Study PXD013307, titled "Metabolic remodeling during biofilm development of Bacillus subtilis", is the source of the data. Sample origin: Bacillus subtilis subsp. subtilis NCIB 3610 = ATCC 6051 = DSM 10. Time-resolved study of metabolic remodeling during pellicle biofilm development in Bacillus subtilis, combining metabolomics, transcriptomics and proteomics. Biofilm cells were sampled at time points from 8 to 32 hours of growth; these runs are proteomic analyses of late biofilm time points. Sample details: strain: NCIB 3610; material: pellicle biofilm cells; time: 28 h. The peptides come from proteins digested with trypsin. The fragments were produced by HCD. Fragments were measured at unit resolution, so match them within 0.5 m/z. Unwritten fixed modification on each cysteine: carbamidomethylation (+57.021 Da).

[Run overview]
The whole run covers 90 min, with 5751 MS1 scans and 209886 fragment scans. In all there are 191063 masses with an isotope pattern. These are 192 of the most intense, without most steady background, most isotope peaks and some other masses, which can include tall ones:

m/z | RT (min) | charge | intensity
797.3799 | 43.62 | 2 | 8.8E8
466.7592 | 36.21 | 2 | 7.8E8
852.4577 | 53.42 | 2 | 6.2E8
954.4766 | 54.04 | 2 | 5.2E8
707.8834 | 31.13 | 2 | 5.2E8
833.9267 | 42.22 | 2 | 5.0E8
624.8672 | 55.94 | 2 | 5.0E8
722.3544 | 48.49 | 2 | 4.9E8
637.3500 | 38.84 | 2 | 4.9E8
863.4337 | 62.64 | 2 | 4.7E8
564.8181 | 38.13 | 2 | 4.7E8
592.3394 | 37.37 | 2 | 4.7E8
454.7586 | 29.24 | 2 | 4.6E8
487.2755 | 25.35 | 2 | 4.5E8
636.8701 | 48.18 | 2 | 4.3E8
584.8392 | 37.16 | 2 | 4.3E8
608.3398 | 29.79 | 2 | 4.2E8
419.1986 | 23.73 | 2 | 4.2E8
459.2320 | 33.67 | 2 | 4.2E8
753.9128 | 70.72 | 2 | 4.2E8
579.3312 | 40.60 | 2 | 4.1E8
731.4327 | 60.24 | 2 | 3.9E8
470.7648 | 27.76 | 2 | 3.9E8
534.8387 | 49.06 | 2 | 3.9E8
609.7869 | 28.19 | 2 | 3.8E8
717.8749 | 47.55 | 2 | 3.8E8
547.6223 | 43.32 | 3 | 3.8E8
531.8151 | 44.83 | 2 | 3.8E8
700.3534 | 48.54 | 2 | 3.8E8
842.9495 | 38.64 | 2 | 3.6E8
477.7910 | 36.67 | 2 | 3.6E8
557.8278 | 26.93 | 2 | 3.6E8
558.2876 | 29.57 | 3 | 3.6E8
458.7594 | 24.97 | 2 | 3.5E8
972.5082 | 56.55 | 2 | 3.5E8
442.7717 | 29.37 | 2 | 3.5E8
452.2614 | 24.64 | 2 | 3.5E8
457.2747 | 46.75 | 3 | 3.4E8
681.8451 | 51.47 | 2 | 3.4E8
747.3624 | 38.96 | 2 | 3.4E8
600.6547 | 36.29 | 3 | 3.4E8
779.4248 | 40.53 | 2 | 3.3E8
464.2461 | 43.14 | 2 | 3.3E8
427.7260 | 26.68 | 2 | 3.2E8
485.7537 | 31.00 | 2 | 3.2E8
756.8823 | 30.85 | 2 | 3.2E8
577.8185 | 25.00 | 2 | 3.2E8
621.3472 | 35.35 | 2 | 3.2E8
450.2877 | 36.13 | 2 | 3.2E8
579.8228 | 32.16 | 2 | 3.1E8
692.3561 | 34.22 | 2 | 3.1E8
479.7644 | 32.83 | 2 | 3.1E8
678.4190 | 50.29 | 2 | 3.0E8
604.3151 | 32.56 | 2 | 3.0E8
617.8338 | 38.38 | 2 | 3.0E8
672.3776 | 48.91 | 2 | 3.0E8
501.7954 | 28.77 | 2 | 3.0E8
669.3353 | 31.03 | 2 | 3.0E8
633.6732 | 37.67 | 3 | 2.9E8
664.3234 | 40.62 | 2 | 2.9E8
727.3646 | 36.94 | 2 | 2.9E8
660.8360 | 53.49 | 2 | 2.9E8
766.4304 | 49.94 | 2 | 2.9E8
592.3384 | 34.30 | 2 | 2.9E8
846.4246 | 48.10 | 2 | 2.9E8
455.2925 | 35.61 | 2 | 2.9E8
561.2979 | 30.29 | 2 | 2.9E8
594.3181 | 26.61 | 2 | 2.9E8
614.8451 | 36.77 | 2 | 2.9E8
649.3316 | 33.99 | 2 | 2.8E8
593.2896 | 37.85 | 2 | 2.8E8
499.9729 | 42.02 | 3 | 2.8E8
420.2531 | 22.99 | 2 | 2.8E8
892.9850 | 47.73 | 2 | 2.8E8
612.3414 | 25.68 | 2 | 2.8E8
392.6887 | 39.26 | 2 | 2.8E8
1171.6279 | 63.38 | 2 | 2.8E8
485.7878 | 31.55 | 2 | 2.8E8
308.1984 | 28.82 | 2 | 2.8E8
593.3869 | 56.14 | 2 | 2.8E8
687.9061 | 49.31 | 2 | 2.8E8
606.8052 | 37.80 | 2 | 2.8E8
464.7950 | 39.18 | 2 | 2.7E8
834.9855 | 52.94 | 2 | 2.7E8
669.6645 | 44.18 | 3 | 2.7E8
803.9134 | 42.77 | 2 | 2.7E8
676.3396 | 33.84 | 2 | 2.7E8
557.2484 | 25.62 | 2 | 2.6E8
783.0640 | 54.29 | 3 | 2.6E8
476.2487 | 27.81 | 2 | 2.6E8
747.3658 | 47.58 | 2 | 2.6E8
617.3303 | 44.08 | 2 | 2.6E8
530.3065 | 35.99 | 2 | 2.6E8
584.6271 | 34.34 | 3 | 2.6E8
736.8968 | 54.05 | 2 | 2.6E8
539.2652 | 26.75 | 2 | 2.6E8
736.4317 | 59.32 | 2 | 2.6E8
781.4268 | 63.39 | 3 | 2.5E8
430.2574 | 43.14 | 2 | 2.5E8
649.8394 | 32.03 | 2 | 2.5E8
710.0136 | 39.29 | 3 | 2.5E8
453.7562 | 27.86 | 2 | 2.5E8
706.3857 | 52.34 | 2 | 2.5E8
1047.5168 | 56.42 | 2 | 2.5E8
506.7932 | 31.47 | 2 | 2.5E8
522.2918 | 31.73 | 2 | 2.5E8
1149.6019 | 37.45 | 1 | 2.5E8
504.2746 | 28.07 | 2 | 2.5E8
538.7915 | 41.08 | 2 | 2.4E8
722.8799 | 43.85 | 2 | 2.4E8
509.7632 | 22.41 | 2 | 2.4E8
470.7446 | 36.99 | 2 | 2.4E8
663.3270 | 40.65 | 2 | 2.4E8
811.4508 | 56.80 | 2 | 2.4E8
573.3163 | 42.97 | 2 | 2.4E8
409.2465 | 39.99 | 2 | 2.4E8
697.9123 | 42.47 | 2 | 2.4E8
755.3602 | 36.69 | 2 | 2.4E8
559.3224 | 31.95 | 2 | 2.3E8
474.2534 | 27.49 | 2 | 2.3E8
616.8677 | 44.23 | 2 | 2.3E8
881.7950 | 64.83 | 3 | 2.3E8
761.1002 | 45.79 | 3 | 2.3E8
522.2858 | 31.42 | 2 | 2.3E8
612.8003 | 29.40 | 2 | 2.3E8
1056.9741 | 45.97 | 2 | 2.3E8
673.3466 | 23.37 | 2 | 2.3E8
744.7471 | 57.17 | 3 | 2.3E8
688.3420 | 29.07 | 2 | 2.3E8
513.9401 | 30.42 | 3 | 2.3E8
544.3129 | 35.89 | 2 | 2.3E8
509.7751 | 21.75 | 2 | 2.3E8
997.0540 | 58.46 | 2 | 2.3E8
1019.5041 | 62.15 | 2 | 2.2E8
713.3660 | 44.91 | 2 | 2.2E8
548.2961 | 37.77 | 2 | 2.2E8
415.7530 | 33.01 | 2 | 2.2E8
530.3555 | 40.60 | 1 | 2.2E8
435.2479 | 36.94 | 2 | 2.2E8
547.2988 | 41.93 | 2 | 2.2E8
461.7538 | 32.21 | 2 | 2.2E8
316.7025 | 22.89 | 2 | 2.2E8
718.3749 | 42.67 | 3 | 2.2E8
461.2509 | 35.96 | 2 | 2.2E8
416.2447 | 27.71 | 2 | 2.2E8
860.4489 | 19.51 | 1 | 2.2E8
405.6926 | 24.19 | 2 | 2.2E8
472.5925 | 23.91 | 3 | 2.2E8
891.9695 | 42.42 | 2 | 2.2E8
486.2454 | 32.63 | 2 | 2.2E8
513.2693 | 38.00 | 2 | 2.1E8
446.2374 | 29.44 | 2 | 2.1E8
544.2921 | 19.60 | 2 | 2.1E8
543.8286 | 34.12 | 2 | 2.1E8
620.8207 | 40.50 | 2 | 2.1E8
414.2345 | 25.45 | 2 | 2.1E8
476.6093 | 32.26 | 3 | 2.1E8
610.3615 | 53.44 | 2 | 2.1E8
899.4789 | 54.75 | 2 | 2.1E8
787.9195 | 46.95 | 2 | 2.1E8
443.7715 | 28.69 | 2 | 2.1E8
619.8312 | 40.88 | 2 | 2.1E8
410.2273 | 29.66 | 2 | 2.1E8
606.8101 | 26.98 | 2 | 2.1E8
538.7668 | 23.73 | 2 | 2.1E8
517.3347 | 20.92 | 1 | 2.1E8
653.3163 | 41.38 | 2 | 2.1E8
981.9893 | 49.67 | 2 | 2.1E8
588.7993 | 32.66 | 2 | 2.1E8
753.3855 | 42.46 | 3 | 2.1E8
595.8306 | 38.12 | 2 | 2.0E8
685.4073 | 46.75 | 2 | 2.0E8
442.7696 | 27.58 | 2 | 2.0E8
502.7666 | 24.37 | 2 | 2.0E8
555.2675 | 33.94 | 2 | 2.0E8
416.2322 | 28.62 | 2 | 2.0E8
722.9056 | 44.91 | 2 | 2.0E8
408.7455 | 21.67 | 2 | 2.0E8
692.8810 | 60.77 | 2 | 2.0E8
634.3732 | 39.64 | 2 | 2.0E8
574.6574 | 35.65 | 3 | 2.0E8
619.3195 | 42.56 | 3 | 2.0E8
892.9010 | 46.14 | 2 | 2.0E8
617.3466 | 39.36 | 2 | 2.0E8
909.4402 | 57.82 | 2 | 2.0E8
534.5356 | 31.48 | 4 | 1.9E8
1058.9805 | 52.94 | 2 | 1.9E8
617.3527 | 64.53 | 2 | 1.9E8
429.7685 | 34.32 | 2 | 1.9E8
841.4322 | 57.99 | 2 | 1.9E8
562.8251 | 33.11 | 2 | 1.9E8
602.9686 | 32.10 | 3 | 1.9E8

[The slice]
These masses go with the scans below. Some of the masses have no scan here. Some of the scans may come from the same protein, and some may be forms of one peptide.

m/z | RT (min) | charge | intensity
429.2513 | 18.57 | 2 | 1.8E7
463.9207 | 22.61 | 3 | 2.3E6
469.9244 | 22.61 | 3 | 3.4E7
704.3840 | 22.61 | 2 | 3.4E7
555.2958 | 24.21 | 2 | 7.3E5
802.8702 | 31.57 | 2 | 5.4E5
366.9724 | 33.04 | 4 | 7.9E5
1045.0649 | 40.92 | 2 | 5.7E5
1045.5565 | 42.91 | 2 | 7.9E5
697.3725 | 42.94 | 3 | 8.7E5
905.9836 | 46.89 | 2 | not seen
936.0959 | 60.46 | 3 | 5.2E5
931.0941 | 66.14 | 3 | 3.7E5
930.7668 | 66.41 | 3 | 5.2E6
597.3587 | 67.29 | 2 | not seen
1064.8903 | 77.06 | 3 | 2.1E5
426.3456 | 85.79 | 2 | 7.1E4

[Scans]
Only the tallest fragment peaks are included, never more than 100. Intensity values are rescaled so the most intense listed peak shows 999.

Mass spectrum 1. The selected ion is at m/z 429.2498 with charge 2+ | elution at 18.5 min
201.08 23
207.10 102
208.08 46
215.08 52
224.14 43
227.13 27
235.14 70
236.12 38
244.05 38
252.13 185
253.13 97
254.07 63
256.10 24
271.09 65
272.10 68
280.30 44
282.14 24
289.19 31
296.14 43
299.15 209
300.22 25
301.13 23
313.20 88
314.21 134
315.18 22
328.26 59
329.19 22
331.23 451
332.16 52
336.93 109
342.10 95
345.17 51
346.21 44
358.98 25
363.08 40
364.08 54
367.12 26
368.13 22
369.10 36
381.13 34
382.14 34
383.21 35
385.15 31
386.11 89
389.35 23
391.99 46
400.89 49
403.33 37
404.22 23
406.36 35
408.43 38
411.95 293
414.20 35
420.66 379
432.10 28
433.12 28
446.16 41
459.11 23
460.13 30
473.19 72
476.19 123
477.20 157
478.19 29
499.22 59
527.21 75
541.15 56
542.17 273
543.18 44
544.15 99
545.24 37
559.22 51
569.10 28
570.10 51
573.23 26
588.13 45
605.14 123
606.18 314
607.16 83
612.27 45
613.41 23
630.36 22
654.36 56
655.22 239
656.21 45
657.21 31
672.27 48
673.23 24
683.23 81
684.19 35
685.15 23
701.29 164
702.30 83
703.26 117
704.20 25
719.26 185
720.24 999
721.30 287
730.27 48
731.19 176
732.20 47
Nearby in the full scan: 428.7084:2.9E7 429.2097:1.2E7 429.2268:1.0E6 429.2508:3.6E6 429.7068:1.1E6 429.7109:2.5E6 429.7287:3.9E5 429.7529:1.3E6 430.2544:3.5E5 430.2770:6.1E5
Fragment ions: {"y2 +RR": 331.23, "y3 +D": 446.16, "y5++ +IL": 336.93, "b3 +GQI": 299.15, "b5 +LD": 527.21, "b6 +R": 683.23, "y2-H2O": 313.20, "y2-NH3": 314.21, "b3-NH3": 282.14, "precursor-H2O++": 420.66, "b6 M+1": 684.19}
Candidate sequences:
1. GQILDRR (leaning)
Source protein: DNA-directed RNA polymerase subunit beta (rpoB, P37870), if the peptide is right

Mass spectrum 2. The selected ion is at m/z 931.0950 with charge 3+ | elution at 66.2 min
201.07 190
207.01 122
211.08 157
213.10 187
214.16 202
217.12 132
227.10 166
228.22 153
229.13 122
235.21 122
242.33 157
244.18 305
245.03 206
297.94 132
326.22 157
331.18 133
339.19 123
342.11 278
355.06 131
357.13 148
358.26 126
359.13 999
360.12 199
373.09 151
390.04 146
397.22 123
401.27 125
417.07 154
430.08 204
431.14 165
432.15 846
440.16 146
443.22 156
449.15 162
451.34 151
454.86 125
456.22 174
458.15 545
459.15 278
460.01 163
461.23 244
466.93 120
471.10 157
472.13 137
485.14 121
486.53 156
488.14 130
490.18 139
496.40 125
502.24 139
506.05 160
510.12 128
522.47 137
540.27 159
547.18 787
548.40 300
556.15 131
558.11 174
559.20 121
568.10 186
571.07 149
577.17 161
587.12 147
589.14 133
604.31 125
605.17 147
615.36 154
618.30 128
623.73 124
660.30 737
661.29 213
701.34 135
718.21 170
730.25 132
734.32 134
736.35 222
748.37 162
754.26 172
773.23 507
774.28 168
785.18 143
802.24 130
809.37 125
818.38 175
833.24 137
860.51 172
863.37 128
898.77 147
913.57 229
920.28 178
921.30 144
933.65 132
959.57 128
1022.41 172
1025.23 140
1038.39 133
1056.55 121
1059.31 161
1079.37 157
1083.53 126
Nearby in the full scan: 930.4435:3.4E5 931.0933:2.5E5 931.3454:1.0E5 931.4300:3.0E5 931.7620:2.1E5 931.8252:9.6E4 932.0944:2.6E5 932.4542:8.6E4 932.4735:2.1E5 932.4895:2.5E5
Fragment ions: {"y4": 432.15, "y5 +N[Deamidated]": 547.18, "y6 +I": 660.30, "y7 +I": 773.23, "b2 +DQ": 244.18, "b3 +D": 359.13, "b4 +V": 458.15, "b5 +F": 605.17, "b6 +M": 736.35, "y3-H2O": 357.13, "b4-H2O": 440.16, "b6-H2O": 718.21, "b9-NH3": 1038.39, "b3 M+1": 360.12, "y6 M+1": 661.29, "y7 M+1": 774.28}
Candidate sequences:
1. DQDVFMGDFPIMTDTGTFIIN[Deamidated]GAER (fairly confident)
Source protein: DNA-directed RNA polymerase subunit beta (rpoB, P37870)

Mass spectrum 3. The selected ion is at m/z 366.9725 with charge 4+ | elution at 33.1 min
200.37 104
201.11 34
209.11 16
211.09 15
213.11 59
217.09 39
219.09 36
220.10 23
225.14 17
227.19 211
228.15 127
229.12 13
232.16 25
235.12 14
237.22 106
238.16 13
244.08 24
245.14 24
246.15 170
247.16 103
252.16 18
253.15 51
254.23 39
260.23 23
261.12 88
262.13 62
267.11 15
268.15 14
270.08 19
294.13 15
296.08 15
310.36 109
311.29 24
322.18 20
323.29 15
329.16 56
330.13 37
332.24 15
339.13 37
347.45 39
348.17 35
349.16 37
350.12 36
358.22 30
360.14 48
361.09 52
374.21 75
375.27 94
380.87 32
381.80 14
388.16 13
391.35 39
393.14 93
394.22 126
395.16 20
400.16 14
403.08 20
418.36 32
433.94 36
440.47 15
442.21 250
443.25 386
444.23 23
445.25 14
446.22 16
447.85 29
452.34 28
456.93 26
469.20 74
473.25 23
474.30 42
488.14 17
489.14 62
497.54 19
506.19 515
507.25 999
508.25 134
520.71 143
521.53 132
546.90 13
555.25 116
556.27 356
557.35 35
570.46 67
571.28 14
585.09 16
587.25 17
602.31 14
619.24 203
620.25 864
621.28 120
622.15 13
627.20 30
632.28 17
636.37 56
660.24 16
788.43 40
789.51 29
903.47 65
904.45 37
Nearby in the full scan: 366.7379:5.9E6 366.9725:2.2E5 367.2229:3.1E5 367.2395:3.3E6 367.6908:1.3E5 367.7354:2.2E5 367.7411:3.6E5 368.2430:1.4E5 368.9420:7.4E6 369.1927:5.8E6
Fragment ions: {"y2 +IK": 260.23, "y7": 788.43, "y8 +D": 903.47, "y8++": 452.34, "y10++ +VH": 570.46, "b2 +IV": 213.11, "y8-H2O++": 443.25, "b8-H2O++": 394.22, "y9++ or b10-H2O++": 520.71, "y8 M+1": 904.45}
Candidate sequences:
1. IVLVHDGARPFIK (fairly confident)
Source protein: 2-C-methyl-D-erythritol 4-phosphate cytidylyltransferase (ispD, Q06755)

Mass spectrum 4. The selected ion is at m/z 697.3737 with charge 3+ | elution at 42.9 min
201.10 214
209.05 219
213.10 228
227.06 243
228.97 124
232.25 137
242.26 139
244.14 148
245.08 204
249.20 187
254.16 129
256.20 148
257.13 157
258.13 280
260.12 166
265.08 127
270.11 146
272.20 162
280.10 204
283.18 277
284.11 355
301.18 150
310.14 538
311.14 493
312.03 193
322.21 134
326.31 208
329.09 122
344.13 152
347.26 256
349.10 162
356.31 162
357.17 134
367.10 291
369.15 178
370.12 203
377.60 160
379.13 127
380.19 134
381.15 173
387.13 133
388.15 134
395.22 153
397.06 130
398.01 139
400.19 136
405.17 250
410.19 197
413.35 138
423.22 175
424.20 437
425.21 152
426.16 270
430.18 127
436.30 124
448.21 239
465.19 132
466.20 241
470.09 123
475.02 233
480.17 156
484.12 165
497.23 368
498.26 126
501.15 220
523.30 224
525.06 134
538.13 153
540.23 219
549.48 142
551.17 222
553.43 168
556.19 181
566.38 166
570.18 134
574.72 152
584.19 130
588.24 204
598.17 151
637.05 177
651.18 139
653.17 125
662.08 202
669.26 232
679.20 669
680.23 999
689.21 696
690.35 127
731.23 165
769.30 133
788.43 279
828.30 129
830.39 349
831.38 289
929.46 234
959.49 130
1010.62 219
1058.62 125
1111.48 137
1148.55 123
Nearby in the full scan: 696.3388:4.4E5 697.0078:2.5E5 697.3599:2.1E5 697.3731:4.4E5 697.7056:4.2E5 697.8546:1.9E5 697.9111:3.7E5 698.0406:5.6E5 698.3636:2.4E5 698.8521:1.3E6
Fragment ions: {"y2 +IK": 260.12, "y3 +S": 347.26, "y5 +LQ": 588.24, "y6 +T": 689.21, "y7 +V": 788.43, "y12++": 680.23, "b3 +KLY": 405.17, "b7": 731.23, "b8 +V": 830.39, "b9 +V": 929.46, "b9++": 465.19, "b3-NH3": 388.15, "y6 M+1": 690.35}
Candidate sequences:
1. KLYPN[Deamidated]GGVVEDEVTLQSIK (fairly confident)
Source protein: DNA-directed RNA polymerase subunit beta (rpoB, P37870)

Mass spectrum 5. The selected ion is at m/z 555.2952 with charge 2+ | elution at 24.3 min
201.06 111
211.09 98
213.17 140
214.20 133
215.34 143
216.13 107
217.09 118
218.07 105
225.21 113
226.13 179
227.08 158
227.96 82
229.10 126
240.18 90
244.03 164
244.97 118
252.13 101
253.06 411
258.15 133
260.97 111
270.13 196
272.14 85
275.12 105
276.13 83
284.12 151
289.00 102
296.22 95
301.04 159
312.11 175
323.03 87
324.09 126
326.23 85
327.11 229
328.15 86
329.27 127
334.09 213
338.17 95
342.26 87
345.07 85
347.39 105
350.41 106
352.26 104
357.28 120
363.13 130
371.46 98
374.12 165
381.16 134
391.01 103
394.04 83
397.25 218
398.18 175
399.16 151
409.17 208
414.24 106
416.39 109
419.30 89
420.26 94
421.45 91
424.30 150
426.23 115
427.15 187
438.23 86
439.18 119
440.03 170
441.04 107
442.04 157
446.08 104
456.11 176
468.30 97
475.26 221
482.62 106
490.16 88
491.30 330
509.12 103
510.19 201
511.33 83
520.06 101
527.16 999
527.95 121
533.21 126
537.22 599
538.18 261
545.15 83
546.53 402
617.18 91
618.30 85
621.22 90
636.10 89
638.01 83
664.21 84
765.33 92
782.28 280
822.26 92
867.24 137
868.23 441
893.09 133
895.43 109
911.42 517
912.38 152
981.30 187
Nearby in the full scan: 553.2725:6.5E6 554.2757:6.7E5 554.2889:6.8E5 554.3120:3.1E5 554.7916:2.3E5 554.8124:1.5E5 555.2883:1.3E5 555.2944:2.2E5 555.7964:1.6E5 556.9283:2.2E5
Fragment ions: {"y3 +NIK": 374.12, "y4 +T": 475.26, "y7 +GSY": 782.28, "y8 +E": 911.42, "precursor-H2O++": 546.53, "y8 M+1": 912.38}
Candidate sequences:
1. VVEGSYTNIK (fairly confident)
Source protein: 2-C-methyl-D-erythritol 4-phosphate cytidylyltransferase (ispD, Q06755)

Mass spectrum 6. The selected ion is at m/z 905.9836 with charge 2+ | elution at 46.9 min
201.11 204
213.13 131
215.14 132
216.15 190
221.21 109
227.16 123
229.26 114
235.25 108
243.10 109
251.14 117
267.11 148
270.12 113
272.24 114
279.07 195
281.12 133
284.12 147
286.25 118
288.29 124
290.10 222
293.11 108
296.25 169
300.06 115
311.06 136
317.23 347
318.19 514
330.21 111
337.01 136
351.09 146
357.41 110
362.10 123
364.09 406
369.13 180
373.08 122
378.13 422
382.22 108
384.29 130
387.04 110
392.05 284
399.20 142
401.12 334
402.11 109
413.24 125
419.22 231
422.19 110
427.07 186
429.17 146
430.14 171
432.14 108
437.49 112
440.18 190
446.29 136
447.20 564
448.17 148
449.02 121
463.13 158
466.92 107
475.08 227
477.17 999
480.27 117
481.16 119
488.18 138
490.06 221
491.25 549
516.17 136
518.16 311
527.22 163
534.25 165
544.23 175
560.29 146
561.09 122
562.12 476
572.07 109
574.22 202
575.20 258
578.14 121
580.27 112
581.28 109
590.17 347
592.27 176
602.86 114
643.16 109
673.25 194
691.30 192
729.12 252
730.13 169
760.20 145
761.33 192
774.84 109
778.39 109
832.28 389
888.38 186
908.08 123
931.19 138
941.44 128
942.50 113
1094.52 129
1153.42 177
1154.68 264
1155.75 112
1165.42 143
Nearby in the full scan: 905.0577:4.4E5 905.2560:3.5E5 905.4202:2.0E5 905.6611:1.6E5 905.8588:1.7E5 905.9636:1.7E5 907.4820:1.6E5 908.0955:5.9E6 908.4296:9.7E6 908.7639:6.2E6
Fragment ions: no assignments
Candidate sequences: no peptide assigned

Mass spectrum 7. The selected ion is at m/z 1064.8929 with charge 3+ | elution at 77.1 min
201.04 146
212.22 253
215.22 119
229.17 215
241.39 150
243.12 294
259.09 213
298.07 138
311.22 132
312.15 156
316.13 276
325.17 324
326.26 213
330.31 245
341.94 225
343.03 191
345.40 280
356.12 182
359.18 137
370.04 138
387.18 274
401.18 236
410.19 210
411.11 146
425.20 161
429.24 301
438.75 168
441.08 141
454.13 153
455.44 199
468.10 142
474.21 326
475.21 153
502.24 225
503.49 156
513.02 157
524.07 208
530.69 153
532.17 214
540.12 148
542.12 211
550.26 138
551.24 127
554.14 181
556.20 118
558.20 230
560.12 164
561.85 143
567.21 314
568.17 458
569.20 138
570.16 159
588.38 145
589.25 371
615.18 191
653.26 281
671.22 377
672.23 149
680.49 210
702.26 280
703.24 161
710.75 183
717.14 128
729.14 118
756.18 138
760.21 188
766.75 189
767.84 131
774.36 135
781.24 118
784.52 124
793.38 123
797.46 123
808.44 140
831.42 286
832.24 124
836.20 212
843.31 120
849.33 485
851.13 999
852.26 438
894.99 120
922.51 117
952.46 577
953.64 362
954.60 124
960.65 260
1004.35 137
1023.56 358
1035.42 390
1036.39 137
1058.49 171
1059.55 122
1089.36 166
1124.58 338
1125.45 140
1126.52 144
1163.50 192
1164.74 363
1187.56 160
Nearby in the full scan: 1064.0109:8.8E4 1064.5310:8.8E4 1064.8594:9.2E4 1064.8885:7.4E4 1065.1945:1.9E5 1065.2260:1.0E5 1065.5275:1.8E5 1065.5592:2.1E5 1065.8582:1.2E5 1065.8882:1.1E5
Fragment ions: {"y4": 474.21, "y5 +D": 589.25, "y6 +L": 702.26, "y7 +F": 849.33, "y8 +W": 1035.42, "y9 +Q": 1163.50, "b2 +IS": 201.04, "b4 +EV": 429.24, "b6 +LE": 671.22, "b6-H2O": 653.26, "a4": 401.18, "b6 M+1": 672.23, "y6 M+1": 703.24, "y8 M+1": 1036.39}
Candidate sequences:
1. ISEVLELPNLIEIQTSSYQWFLDEGLR (confident)
Source protein: DNA-directed RNA polymerase subunit beta (rpoB, P37870)

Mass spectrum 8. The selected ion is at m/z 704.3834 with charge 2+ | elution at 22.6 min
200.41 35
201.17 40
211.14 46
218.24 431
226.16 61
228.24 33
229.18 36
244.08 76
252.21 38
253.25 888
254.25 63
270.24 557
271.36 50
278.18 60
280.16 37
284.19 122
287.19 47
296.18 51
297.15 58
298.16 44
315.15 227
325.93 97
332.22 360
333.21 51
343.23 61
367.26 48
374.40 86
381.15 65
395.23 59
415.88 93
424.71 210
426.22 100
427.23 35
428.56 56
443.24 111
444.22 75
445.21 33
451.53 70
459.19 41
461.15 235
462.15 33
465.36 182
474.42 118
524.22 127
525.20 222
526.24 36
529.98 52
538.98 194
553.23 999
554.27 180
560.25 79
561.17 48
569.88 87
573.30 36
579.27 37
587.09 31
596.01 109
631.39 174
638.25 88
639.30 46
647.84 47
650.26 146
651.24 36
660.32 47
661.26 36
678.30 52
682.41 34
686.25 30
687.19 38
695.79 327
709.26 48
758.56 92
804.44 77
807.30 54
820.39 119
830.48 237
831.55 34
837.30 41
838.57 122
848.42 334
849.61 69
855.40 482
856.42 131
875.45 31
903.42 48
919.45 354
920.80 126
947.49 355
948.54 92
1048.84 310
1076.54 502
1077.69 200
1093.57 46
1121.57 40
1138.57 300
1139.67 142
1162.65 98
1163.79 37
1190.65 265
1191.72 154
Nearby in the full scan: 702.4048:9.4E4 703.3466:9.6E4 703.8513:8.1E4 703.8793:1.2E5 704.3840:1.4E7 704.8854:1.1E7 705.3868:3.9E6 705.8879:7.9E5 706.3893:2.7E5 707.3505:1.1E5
Fragment ions: {"y2 +AK": 218.24, "y3 +N": 332.22, "y4 +E": 461.15, "y5 +V": 560.25, "y8 +PPT": 855.40, "y11 +PGE": 1138.57, "y11++": 569.88, "y12++ +R": 647.84, "b2 +LR": 270.24, "b3 +P": 367.26, "b5 +GE": 553.23, "b6 +P": 650.26, "b7++ +P": 374.40, "b8 +T": 848.42, "b8++": 424.71, "b9 +V": 947.49, "b9++": 474.42, "b10 +E": 1076.54, "b10++": 538.98, "b11 +N": 1190.65, "b11++": 596.01, "b12++ +A": 631.39, "y2-NH3": 201.17, "y3-NH3": 315.15, "y4-H2O": 443.24, "y11-NH3": 1121.57, "b2-H2O": 252.21, "b2-NH3": 253.25, "b8-H2O": 830.48, "a5": 525.20, "a11": 1162.65, "precursor-H2O++": 695.79, "y4 M+1": 462.15, "b5 M+1": 554.27, "b6 M+1": 651.24, "b8 M+1": 849.61, "y8 M+1": 856.42, "b9 M+1": 948.54, "b10 M+1": 1077.69, "y11 M+1": 1139.67, "b11 M+1": 1191.72}
Candidate sequences:
1. LRPGEPPTVENAK (confident)
Source protein: DNA-directed RNA polymerase subunit beta (rpoB, P37870)

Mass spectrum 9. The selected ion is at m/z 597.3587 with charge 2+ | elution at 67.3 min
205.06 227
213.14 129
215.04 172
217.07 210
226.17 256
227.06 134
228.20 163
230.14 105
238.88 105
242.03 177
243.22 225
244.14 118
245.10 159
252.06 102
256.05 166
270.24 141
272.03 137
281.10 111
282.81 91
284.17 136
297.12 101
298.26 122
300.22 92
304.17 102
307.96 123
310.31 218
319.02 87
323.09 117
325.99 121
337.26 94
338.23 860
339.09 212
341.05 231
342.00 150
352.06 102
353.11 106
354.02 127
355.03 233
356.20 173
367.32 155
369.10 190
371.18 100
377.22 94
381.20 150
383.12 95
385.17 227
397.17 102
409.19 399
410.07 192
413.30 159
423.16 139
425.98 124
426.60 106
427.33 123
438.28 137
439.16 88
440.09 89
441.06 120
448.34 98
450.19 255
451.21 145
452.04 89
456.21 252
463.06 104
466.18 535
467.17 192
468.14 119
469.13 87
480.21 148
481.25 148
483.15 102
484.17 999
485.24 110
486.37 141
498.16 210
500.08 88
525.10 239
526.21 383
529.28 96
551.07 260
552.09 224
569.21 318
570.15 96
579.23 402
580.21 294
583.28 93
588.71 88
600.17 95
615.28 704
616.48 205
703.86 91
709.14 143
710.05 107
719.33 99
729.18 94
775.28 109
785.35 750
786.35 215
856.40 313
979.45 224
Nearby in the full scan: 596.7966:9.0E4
Fragment ions: {"y4": 484.17, "y5 +M": 615.28, "y7 +GI": 785.35, "y8 +A": 856.40, "b3 +[Gln->pyro-Glu]-QIL": 338.23, "b4 +A": 409.19, "b5 +G": 466.18, "b6 +I": 579.23, "a4": 381.20, "y4 M+1": 485.24, "y7 M+1": 786.35}
Candidate sequences:
1. [Gln->pyro-Glu]-QILAGIMPVIR (confident)
Source protein: Uncharacterized oxidoreductase YuxG (yuxG, P40747)

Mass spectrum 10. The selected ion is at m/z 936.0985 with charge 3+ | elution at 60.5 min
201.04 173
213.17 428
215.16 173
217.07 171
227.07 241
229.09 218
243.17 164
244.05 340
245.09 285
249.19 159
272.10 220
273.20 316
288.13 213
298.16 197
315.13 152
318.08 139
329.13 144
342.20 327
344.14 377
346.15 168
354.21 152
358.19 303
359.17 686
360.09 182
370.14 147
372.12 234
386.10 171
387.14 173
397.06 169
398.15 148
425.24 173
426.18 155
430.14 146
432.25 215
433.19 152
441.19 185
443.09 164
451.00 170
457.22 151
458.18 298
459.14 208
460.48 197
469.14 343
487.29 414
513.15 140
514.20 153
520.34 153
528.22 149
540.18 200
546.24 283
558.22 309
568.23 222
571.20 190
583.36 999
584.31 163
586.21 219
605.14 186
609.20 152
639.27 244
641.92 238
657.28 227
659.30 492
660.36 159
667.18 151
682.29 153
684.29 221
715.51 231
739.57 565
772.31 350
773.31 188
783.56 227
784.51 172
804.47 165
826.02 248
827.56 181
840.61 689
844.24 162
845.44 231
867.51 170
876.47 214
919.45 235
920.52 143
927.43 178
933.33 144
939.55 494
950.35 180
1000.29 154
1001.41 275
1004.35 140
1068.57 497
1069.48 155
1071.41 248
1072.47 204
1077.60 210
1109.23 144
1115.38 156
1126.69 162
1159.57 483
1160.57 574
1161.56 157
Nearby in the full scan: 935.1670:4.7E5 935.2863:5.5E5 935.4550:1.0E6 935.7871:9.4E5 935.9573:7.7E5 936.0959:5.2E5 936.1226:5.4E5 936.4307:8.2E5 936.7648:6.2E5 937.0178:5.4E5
Relative to scan 2, the neutral mass is about 15.01 Da heavier. Recurring here: scan 2's b2, b3, b4, b5 and y4.
Fragment ions: {"y4": 432.25, "y5 +N": 546.24, "y6 +I": 659.30, "y7 +I": 772.31, "y8 +F": 919.45, "y10 +GT": 1077.60, "y16++": 876.47, "b2 +DQ": 244.05, "b3 +D": 359.17, "b4 +V": 458.18, "b5 +F": 605.14, "y3-NH3": 358.19, "b2-NH3": 227.07, "b4-NH3": 441.19, "a4": 430.14, "y5-H2O or b9++": 528.22, "b3 M+1": 360.09, "y6 M+1": 660.36, "y7 M+1": 773.31, "y8 M+1": 920.52}
Candidate sequences:
1. DQDVFMGDFPIM[Oxidation]TDTGTFIINGAER (tentative)
2. DQDVFM[Oxidation]GDFPIMTDTGTFIINGAER (tentative)
The peaks do not settle the modification site.
Source protein: DNA-directed RNA polymerase subunit beta (rpoB, P37870)

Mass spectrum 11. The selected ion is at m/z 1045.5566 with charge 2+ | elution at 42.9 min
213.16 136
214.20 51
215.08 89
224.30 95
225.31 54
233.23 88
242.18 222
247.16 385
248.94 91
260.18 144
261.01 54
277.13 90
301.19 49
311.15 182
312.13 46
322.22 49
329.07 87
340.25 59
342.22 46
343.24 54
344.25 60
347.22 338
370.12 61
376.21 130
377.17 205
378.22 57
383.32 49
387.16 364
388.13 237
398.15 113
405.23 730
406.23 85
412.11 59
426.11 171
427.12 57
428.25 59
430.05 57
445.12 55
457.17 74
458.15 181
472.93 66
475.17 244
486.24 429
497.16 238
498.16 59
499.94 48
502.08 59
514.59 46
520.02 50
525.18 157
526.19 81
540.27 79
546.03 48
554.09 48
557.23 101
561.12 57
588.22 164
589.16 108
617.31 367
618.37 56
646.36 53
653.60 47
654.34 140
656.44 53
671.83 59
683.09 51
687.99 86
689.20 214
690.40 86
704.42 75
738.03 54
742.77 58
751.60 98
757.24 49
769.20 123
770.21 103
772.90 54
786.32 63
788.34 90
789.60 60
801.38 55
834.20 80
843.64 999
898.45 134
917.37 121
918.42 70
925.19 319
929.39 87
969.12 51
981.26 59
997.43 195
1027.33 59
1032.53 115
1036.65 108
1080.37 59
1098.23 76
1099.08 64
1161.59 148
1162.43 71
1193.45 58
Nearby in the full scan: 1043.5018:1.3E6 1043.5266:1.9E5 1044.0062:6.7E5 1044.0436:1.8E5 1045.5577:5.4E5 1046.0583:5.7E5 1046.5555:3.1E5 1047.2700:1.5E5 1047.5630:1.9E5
The same neutral mass as scan 4, at another charge and at about the same time. Shared peaks include scan 4's b3, b9, y2, y3, y5 and y7.
Fragment ions: {"y2 +IK": 260.18, "y3 +S": 347.22, "y4 +Q": 475.17, "y5 +L": 588.22, "y7 +VT": 788.34, "y8 +E": 917.37, "y9 +D": 1032.53, "y10 +E": 1161.59, "y16++": 843.64, "y17++ +Y": 925.19, "b2 +KL": 242.18, "b3 +Y": 405.23, "b5 +PN[Deamidated]": 617.31, "b9": 929.39, "y4-NH3": 458.15, "b3-H2O": 387.16, "b6-H2O": 656.44, "a3": 377.17, "a6": 646.36, "precursor-H2O++": 1036.65, "b3 M+1": 406.23, "b5 M+1": 618.37, "y8 M+1": 918.42, "y10 M+1": 1162.43}
Candidate sequences:
1. KLYPN[Deamidated]GGVVEDEVTLQSIK (confident)
Source protein: DNA-directed RNA polymerase subunit beta (rpoB, P37870)

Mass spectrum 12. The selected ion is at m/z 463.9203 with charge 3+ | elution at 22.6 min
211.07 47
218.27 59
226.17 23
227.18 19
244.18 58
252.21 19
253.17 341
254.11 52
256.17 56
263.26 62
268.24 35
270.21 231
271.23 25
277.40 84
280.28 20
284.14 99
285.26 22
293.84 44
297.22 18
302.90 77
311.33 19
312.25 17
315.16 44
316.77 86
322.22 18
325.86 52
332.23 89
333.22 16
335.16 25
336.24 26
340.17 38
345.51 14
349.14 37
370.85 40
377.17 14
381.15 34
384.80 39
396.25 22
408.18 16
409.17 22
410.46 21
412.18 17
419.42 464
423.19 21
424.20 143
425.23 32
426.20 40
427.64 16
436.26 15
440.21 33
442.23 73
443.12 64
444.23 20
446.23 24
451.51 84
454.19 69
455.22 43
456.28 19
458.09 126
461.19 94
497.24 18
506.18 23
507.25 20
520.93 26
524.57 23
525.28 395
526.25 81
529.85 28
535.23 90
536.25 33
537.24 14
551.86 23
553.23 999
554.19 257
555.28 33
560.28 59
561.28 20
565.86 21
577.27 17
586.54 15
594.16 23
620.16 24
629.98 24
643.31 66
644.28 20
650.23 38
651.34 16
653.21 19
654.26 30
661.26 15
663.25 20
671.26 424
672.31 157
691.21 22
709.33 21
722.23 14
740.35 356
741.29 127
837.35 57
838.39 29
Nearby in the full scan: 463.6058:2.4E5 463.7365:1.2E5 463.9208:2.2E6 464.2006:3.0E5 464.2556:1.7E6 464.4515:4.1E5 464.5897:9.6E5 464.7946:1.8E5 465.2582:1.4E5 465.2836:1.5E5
Against scan 8, this peptide measures about 18.01 Da lighter. The peaks in common include that scan's b2, b5, b6, y3, y4 and y5. Shifted by that mass: scan 8's y8 to 837.35.
Fragment ions: {"y3 +NAK": 332.23, "y4 +E": 461.19, "y5 +V": 560.28, "y6 +T[Dehydrated]": 643.31, "y7 +P": 740.35, "y8 +P": 837.35, "y8++": 419.42, "b2 +LR": 270.21, "b4 +PG": 424.20, "b5 +E": 553.23, "b5++": 277.40, "b6 +P": 650.23, "b2-NH3": 253.17, "b5-H2O": 535.23, "b6-H2O++": 316.77, "a5": 525.28, "precursor-H2O+++": 458.09, "b4 M+1": 425.23, "b5 M+1": 554.19, "y5 M+1": 561.28, "y6 M+1": 644.28, "b6 M+1": 651.34, "y7 M+1": 741.29, "y8 M+1": 838.39}
Candidate sequences:
1. LRPGEPPT[Dehydrated]VENAK (fairly confident)
Source protein: DNA-directed RNA polymerase subunit beta (rpoB, P37870)

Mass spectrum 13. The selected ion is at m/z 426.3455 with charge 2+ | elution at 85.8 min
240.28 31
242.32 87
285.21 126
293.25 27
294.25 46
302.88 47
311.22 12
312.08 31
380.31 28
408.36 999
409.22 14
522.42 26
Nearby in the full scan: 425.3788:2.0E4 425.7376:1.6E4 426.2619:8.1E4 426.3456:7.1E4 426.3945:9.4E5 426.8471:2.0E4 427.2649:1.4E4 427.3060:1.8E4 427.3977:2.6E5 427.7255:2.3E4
Fragment ions: no assignments
Candidate sequences: not identified

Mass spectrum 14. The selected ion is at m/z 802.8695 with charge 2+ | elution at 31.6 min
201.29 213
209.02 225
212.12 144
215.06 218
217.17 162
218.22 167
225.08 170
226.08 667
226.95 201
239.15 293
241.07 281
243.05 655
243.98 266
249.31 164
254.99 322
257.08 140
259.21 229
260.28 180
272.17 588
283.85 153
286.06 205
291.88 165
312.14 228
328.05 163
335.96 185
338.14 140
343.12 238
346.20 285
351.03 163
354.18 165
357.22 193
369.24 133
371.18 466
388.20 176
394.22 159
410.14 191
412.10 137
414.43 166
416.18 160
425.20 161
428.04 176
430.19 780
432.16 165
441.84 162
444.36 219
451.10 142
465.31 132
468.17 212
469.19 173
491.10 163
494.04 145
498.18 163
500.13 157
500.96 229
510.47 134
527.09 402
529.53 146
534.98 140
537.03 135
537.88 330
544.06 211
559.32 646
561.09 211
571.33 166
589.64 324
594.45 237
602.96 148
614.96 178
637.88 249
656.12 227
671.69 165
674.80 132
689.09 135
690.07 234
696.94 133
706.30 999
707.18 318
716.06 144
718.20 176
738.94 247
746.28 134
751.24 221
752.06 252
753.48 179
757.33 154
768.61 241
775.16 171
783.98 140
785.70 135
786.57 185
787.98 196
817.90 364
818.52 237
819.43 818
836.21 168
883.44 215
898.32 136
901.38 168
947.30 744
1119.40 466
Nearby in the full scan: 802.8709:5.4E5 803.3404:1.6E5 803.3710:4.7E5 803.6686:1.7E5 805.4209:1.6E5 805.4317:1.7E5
Fragment ions: {"y2 +PR": 272.17, "y4 +SA": 430.19, "y5 +E": 559.32, "y6 +F": 706.30, "y7 +I": 819.43, "y8 +Q": 947.30, "y10 +GD": 1119.40, "b2 +NQ": 243.05, "b3 +Q": 371.18, "b2-H2O": 225.08, "b2-NH3": 226.08, "b3-NH3": 354.18, "b4-H2O": 468.17, "a2": 215.06, "y3 or a3": 343.12, "y6 M+1": 707.18}
Candidate sequences:
1. NQQDGDQIFESAPR (confident)
Source protein: Uncharacterized oxidoreductase YuxG (yuxG, P40747)

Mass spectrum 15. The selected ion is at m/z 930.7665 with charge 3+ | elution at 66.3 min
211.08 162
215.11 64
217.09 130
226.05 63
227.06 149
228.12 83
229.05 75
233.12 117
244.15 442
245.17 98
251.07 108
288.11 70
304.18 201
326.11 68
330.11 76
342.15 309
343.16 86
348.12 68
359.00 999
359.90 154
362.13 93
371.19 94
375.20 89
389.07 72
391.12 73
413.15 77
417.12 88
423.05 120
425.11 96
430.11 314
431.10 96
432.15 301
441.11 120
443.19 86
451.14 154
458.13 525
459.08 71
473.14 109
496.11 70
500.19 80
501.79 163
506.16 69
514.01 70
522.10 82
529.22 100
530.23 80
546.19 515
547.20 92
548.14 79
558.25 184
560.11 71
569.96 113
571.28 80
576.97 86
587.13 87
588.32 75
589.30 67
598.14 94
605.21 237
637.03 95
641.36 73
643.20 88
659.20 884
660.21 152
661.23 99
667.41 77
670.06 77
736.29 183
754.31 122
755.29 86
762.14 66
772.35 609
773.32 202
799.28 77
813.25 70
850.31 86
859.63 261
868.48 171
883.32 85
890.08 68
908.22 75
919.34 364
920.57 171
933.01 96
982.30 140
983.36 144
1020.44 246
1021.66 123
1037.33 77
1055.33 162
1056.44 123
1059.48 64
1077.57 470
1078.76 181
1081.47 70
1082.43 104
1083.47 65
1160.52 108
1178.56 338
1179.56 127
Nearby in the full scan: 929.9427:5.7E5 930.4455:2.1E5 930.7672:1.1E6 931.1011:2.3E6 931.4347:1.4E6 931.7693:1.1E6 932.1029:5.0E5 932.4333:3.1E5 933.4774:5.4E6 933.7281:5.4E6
Relative to scan 2, this peptide measures about 0.99 Da lighter. The peaks in common include scan 2's b2, b3, b4, b5, b6 and y4.
Fragment ions: {"y2 +ER": 304.18, "y3 +A": 375.20, "y4 +G": 432.15, "y5 +N": 546.19, "y6 +I": 659.20, "y6++": 330.11, "y7 +I": 772.35, "y8 +F": 919.34, "y9 +T": 1020.44, "y10 +G": 1077.57, "y11 +T": 1178.56, "y16++": 868.48, "b2 +DQ": 244.15, "b3 +D": 359.00, "b4 +V": 458.13, "b5 +F": 605.21, "b6 +M": 736.29, "b8 +GD": 908.22, "b9 +F": 1055.33, "y6-H2O": 641.36, "y10-H2O": 1059.48, "y11-H2O": 1160.52, "b2-H2O": 226.05, "b4-NH3": 441.11, "b5-H2O": 587.13, "b9-H2O": 1037.33, "a4": 430.11, "y7-H2O or y14-H2O++": 754.31, "b3 M+1": 359.90, "b4 M+1": 459.08, "y5 M+1": 547.20, "y6 M+1": 660.21, "y7 M+1": 773.32, "b9 M+1": 1056.44, "y10 M+1": 1078.76, "y11 M+1": 1179.56}
Candidate sequences:
1. DQDVFMGDFPIMTDTGTFIINGAER (confident)
Source protein: DNA-directed RNA polymerase subunit beta (rpoB, P37870)

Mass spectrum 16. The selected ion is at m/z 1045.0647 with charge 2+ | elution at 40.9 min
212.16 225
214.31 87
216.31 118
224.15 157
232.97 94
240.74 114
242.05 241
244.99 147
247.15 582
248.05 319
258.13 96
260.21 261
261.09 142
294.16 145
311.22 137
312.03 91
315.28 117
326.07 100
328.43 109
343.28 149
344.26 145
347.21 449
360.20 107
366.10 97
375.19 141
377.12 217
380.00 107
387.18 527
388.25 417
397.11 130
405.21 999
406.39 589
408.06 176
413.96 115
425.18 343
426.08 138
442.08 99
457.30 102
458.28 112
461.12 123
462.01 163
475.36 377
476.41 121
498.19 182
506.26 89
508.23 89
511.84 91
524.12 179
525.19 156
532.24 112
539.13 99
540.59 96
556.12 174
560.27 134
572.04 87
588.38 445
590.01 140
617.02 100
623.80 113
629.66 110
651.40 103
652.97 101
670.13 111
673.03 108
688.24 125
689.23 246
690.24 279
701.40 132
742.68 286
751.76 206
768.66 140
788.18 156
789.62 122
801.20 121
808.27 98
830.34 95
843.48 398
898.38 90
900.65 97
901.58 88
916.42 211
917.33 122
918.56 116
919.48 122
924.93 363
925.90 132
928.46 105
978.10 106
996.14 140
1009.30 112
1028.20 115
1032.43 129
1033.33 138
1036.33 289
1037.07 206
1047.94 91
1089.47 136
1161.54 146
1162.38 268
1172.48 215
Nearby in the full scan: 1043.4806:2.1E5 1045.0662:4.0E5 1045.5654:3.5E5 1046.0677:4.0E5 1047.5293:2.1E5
Compared with scan 11, this peptide measures about 0.98 Da lighter. Shared peaks include that scan's b3, y2, y3, y4, y5, y9, y10 and y17++.
Fragment ions: {"y2 +IK": 260.21, "y3 +S": 347.21, "y4 +Q": 475.36, "y5 +L": 588.38, "y6 +T": 689.23, "y9 +DEV": 1032.43, "y10 +E": 1161.54, "y17++": 924.93, "b3 +KLY": 405.21, "b9": 928.46, "b11 +ED": 1172.48, "b2-H2O": 224.15, "b3-H2O": 387.18, "a2": 214.31, "a3": 377.12, "precursor-H2O++": 1036.33, "y4 M+1": 476.41}
Candidate sequences:
1. KLYPNGGVVEDEVTLQSIK (confident)
Source protein: DNA-directed RNA polymerase subunit beta (rpoB, P37870)

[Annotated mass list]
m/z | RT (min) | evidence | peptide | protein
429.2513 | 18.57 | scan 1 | GQILDRR (uncertain) | rpoB, if the peptide is right
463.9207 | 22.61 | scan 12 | LRPGEPPT[Dehydrated]VENAK | rpoB
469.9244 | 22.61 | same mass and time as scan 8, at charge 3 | LRPGEPPTVENAK | rpoB
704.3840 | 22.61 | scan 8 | LRPGEPPTVENAK | rpoB
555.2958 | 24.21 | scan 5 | VVEGSYTNIK | ispD
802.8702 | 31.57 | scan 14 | NQQDGDQIFESAPR | yuxG
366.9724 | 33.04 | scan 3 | IVLVHDGARPFIK | ispD
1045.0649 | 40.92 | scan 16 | KLYPNGGVVEDEVTLQSIK | rpoB
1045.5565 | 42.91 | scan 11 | KLYPN[Deamidated]GGVVEDEVTLQSIK | rpoB
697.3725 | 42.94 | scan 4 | KLYPN[Deamidated]GGVVEDEVTLQSIK | rpoB
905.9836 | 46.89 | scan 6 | unknown | -
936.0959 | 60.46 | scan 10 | DQDVFMGDFPIM[Oxidation]TDTGTFIINGAER (site uncertain) | rpoB
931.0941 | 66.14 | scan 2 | DQDVFMGDFPIMTDTGTFIIN[Deamidated]GAER | rpoB
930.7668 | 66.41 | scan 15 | DQDVFMGDFPIMTDTGTFIINGAER | rpoB
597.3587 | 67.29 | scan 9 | [Gln->pyro-Glu]-QILAGIMPVIR | yuxG
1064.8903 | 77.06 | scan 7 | ISEVLELPNLIEIQTSSYQWFLDEGLR | rpoB
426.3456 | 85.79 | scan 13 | unknown | -

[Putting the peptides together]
- Scans 2, 4, 7, 8, 10, 11, 12, 15 and 16: 4 peptides of DNA-directed RNA polymerase subunit beta (rpoB, P37870). These scans cover residues 20-46, 108-132, 240-252 and 330-348 of its 1193 residues. Scan 1 may belong here too.
- Scans 3 and 5: 2 peptides of 2-C-methyl-D-erythritol 4-phosphate cytidylyltransferase (ispD, Q06755). These scans cover residues 99-111 and 200-209 of its 232 residues.
- Scans 9 and 14: 2 peptides of Uncharacterized oxidoreductase YuxG (yuxG, P40747). These scans cover residues 244-254 and 340-353 of its 689 residues.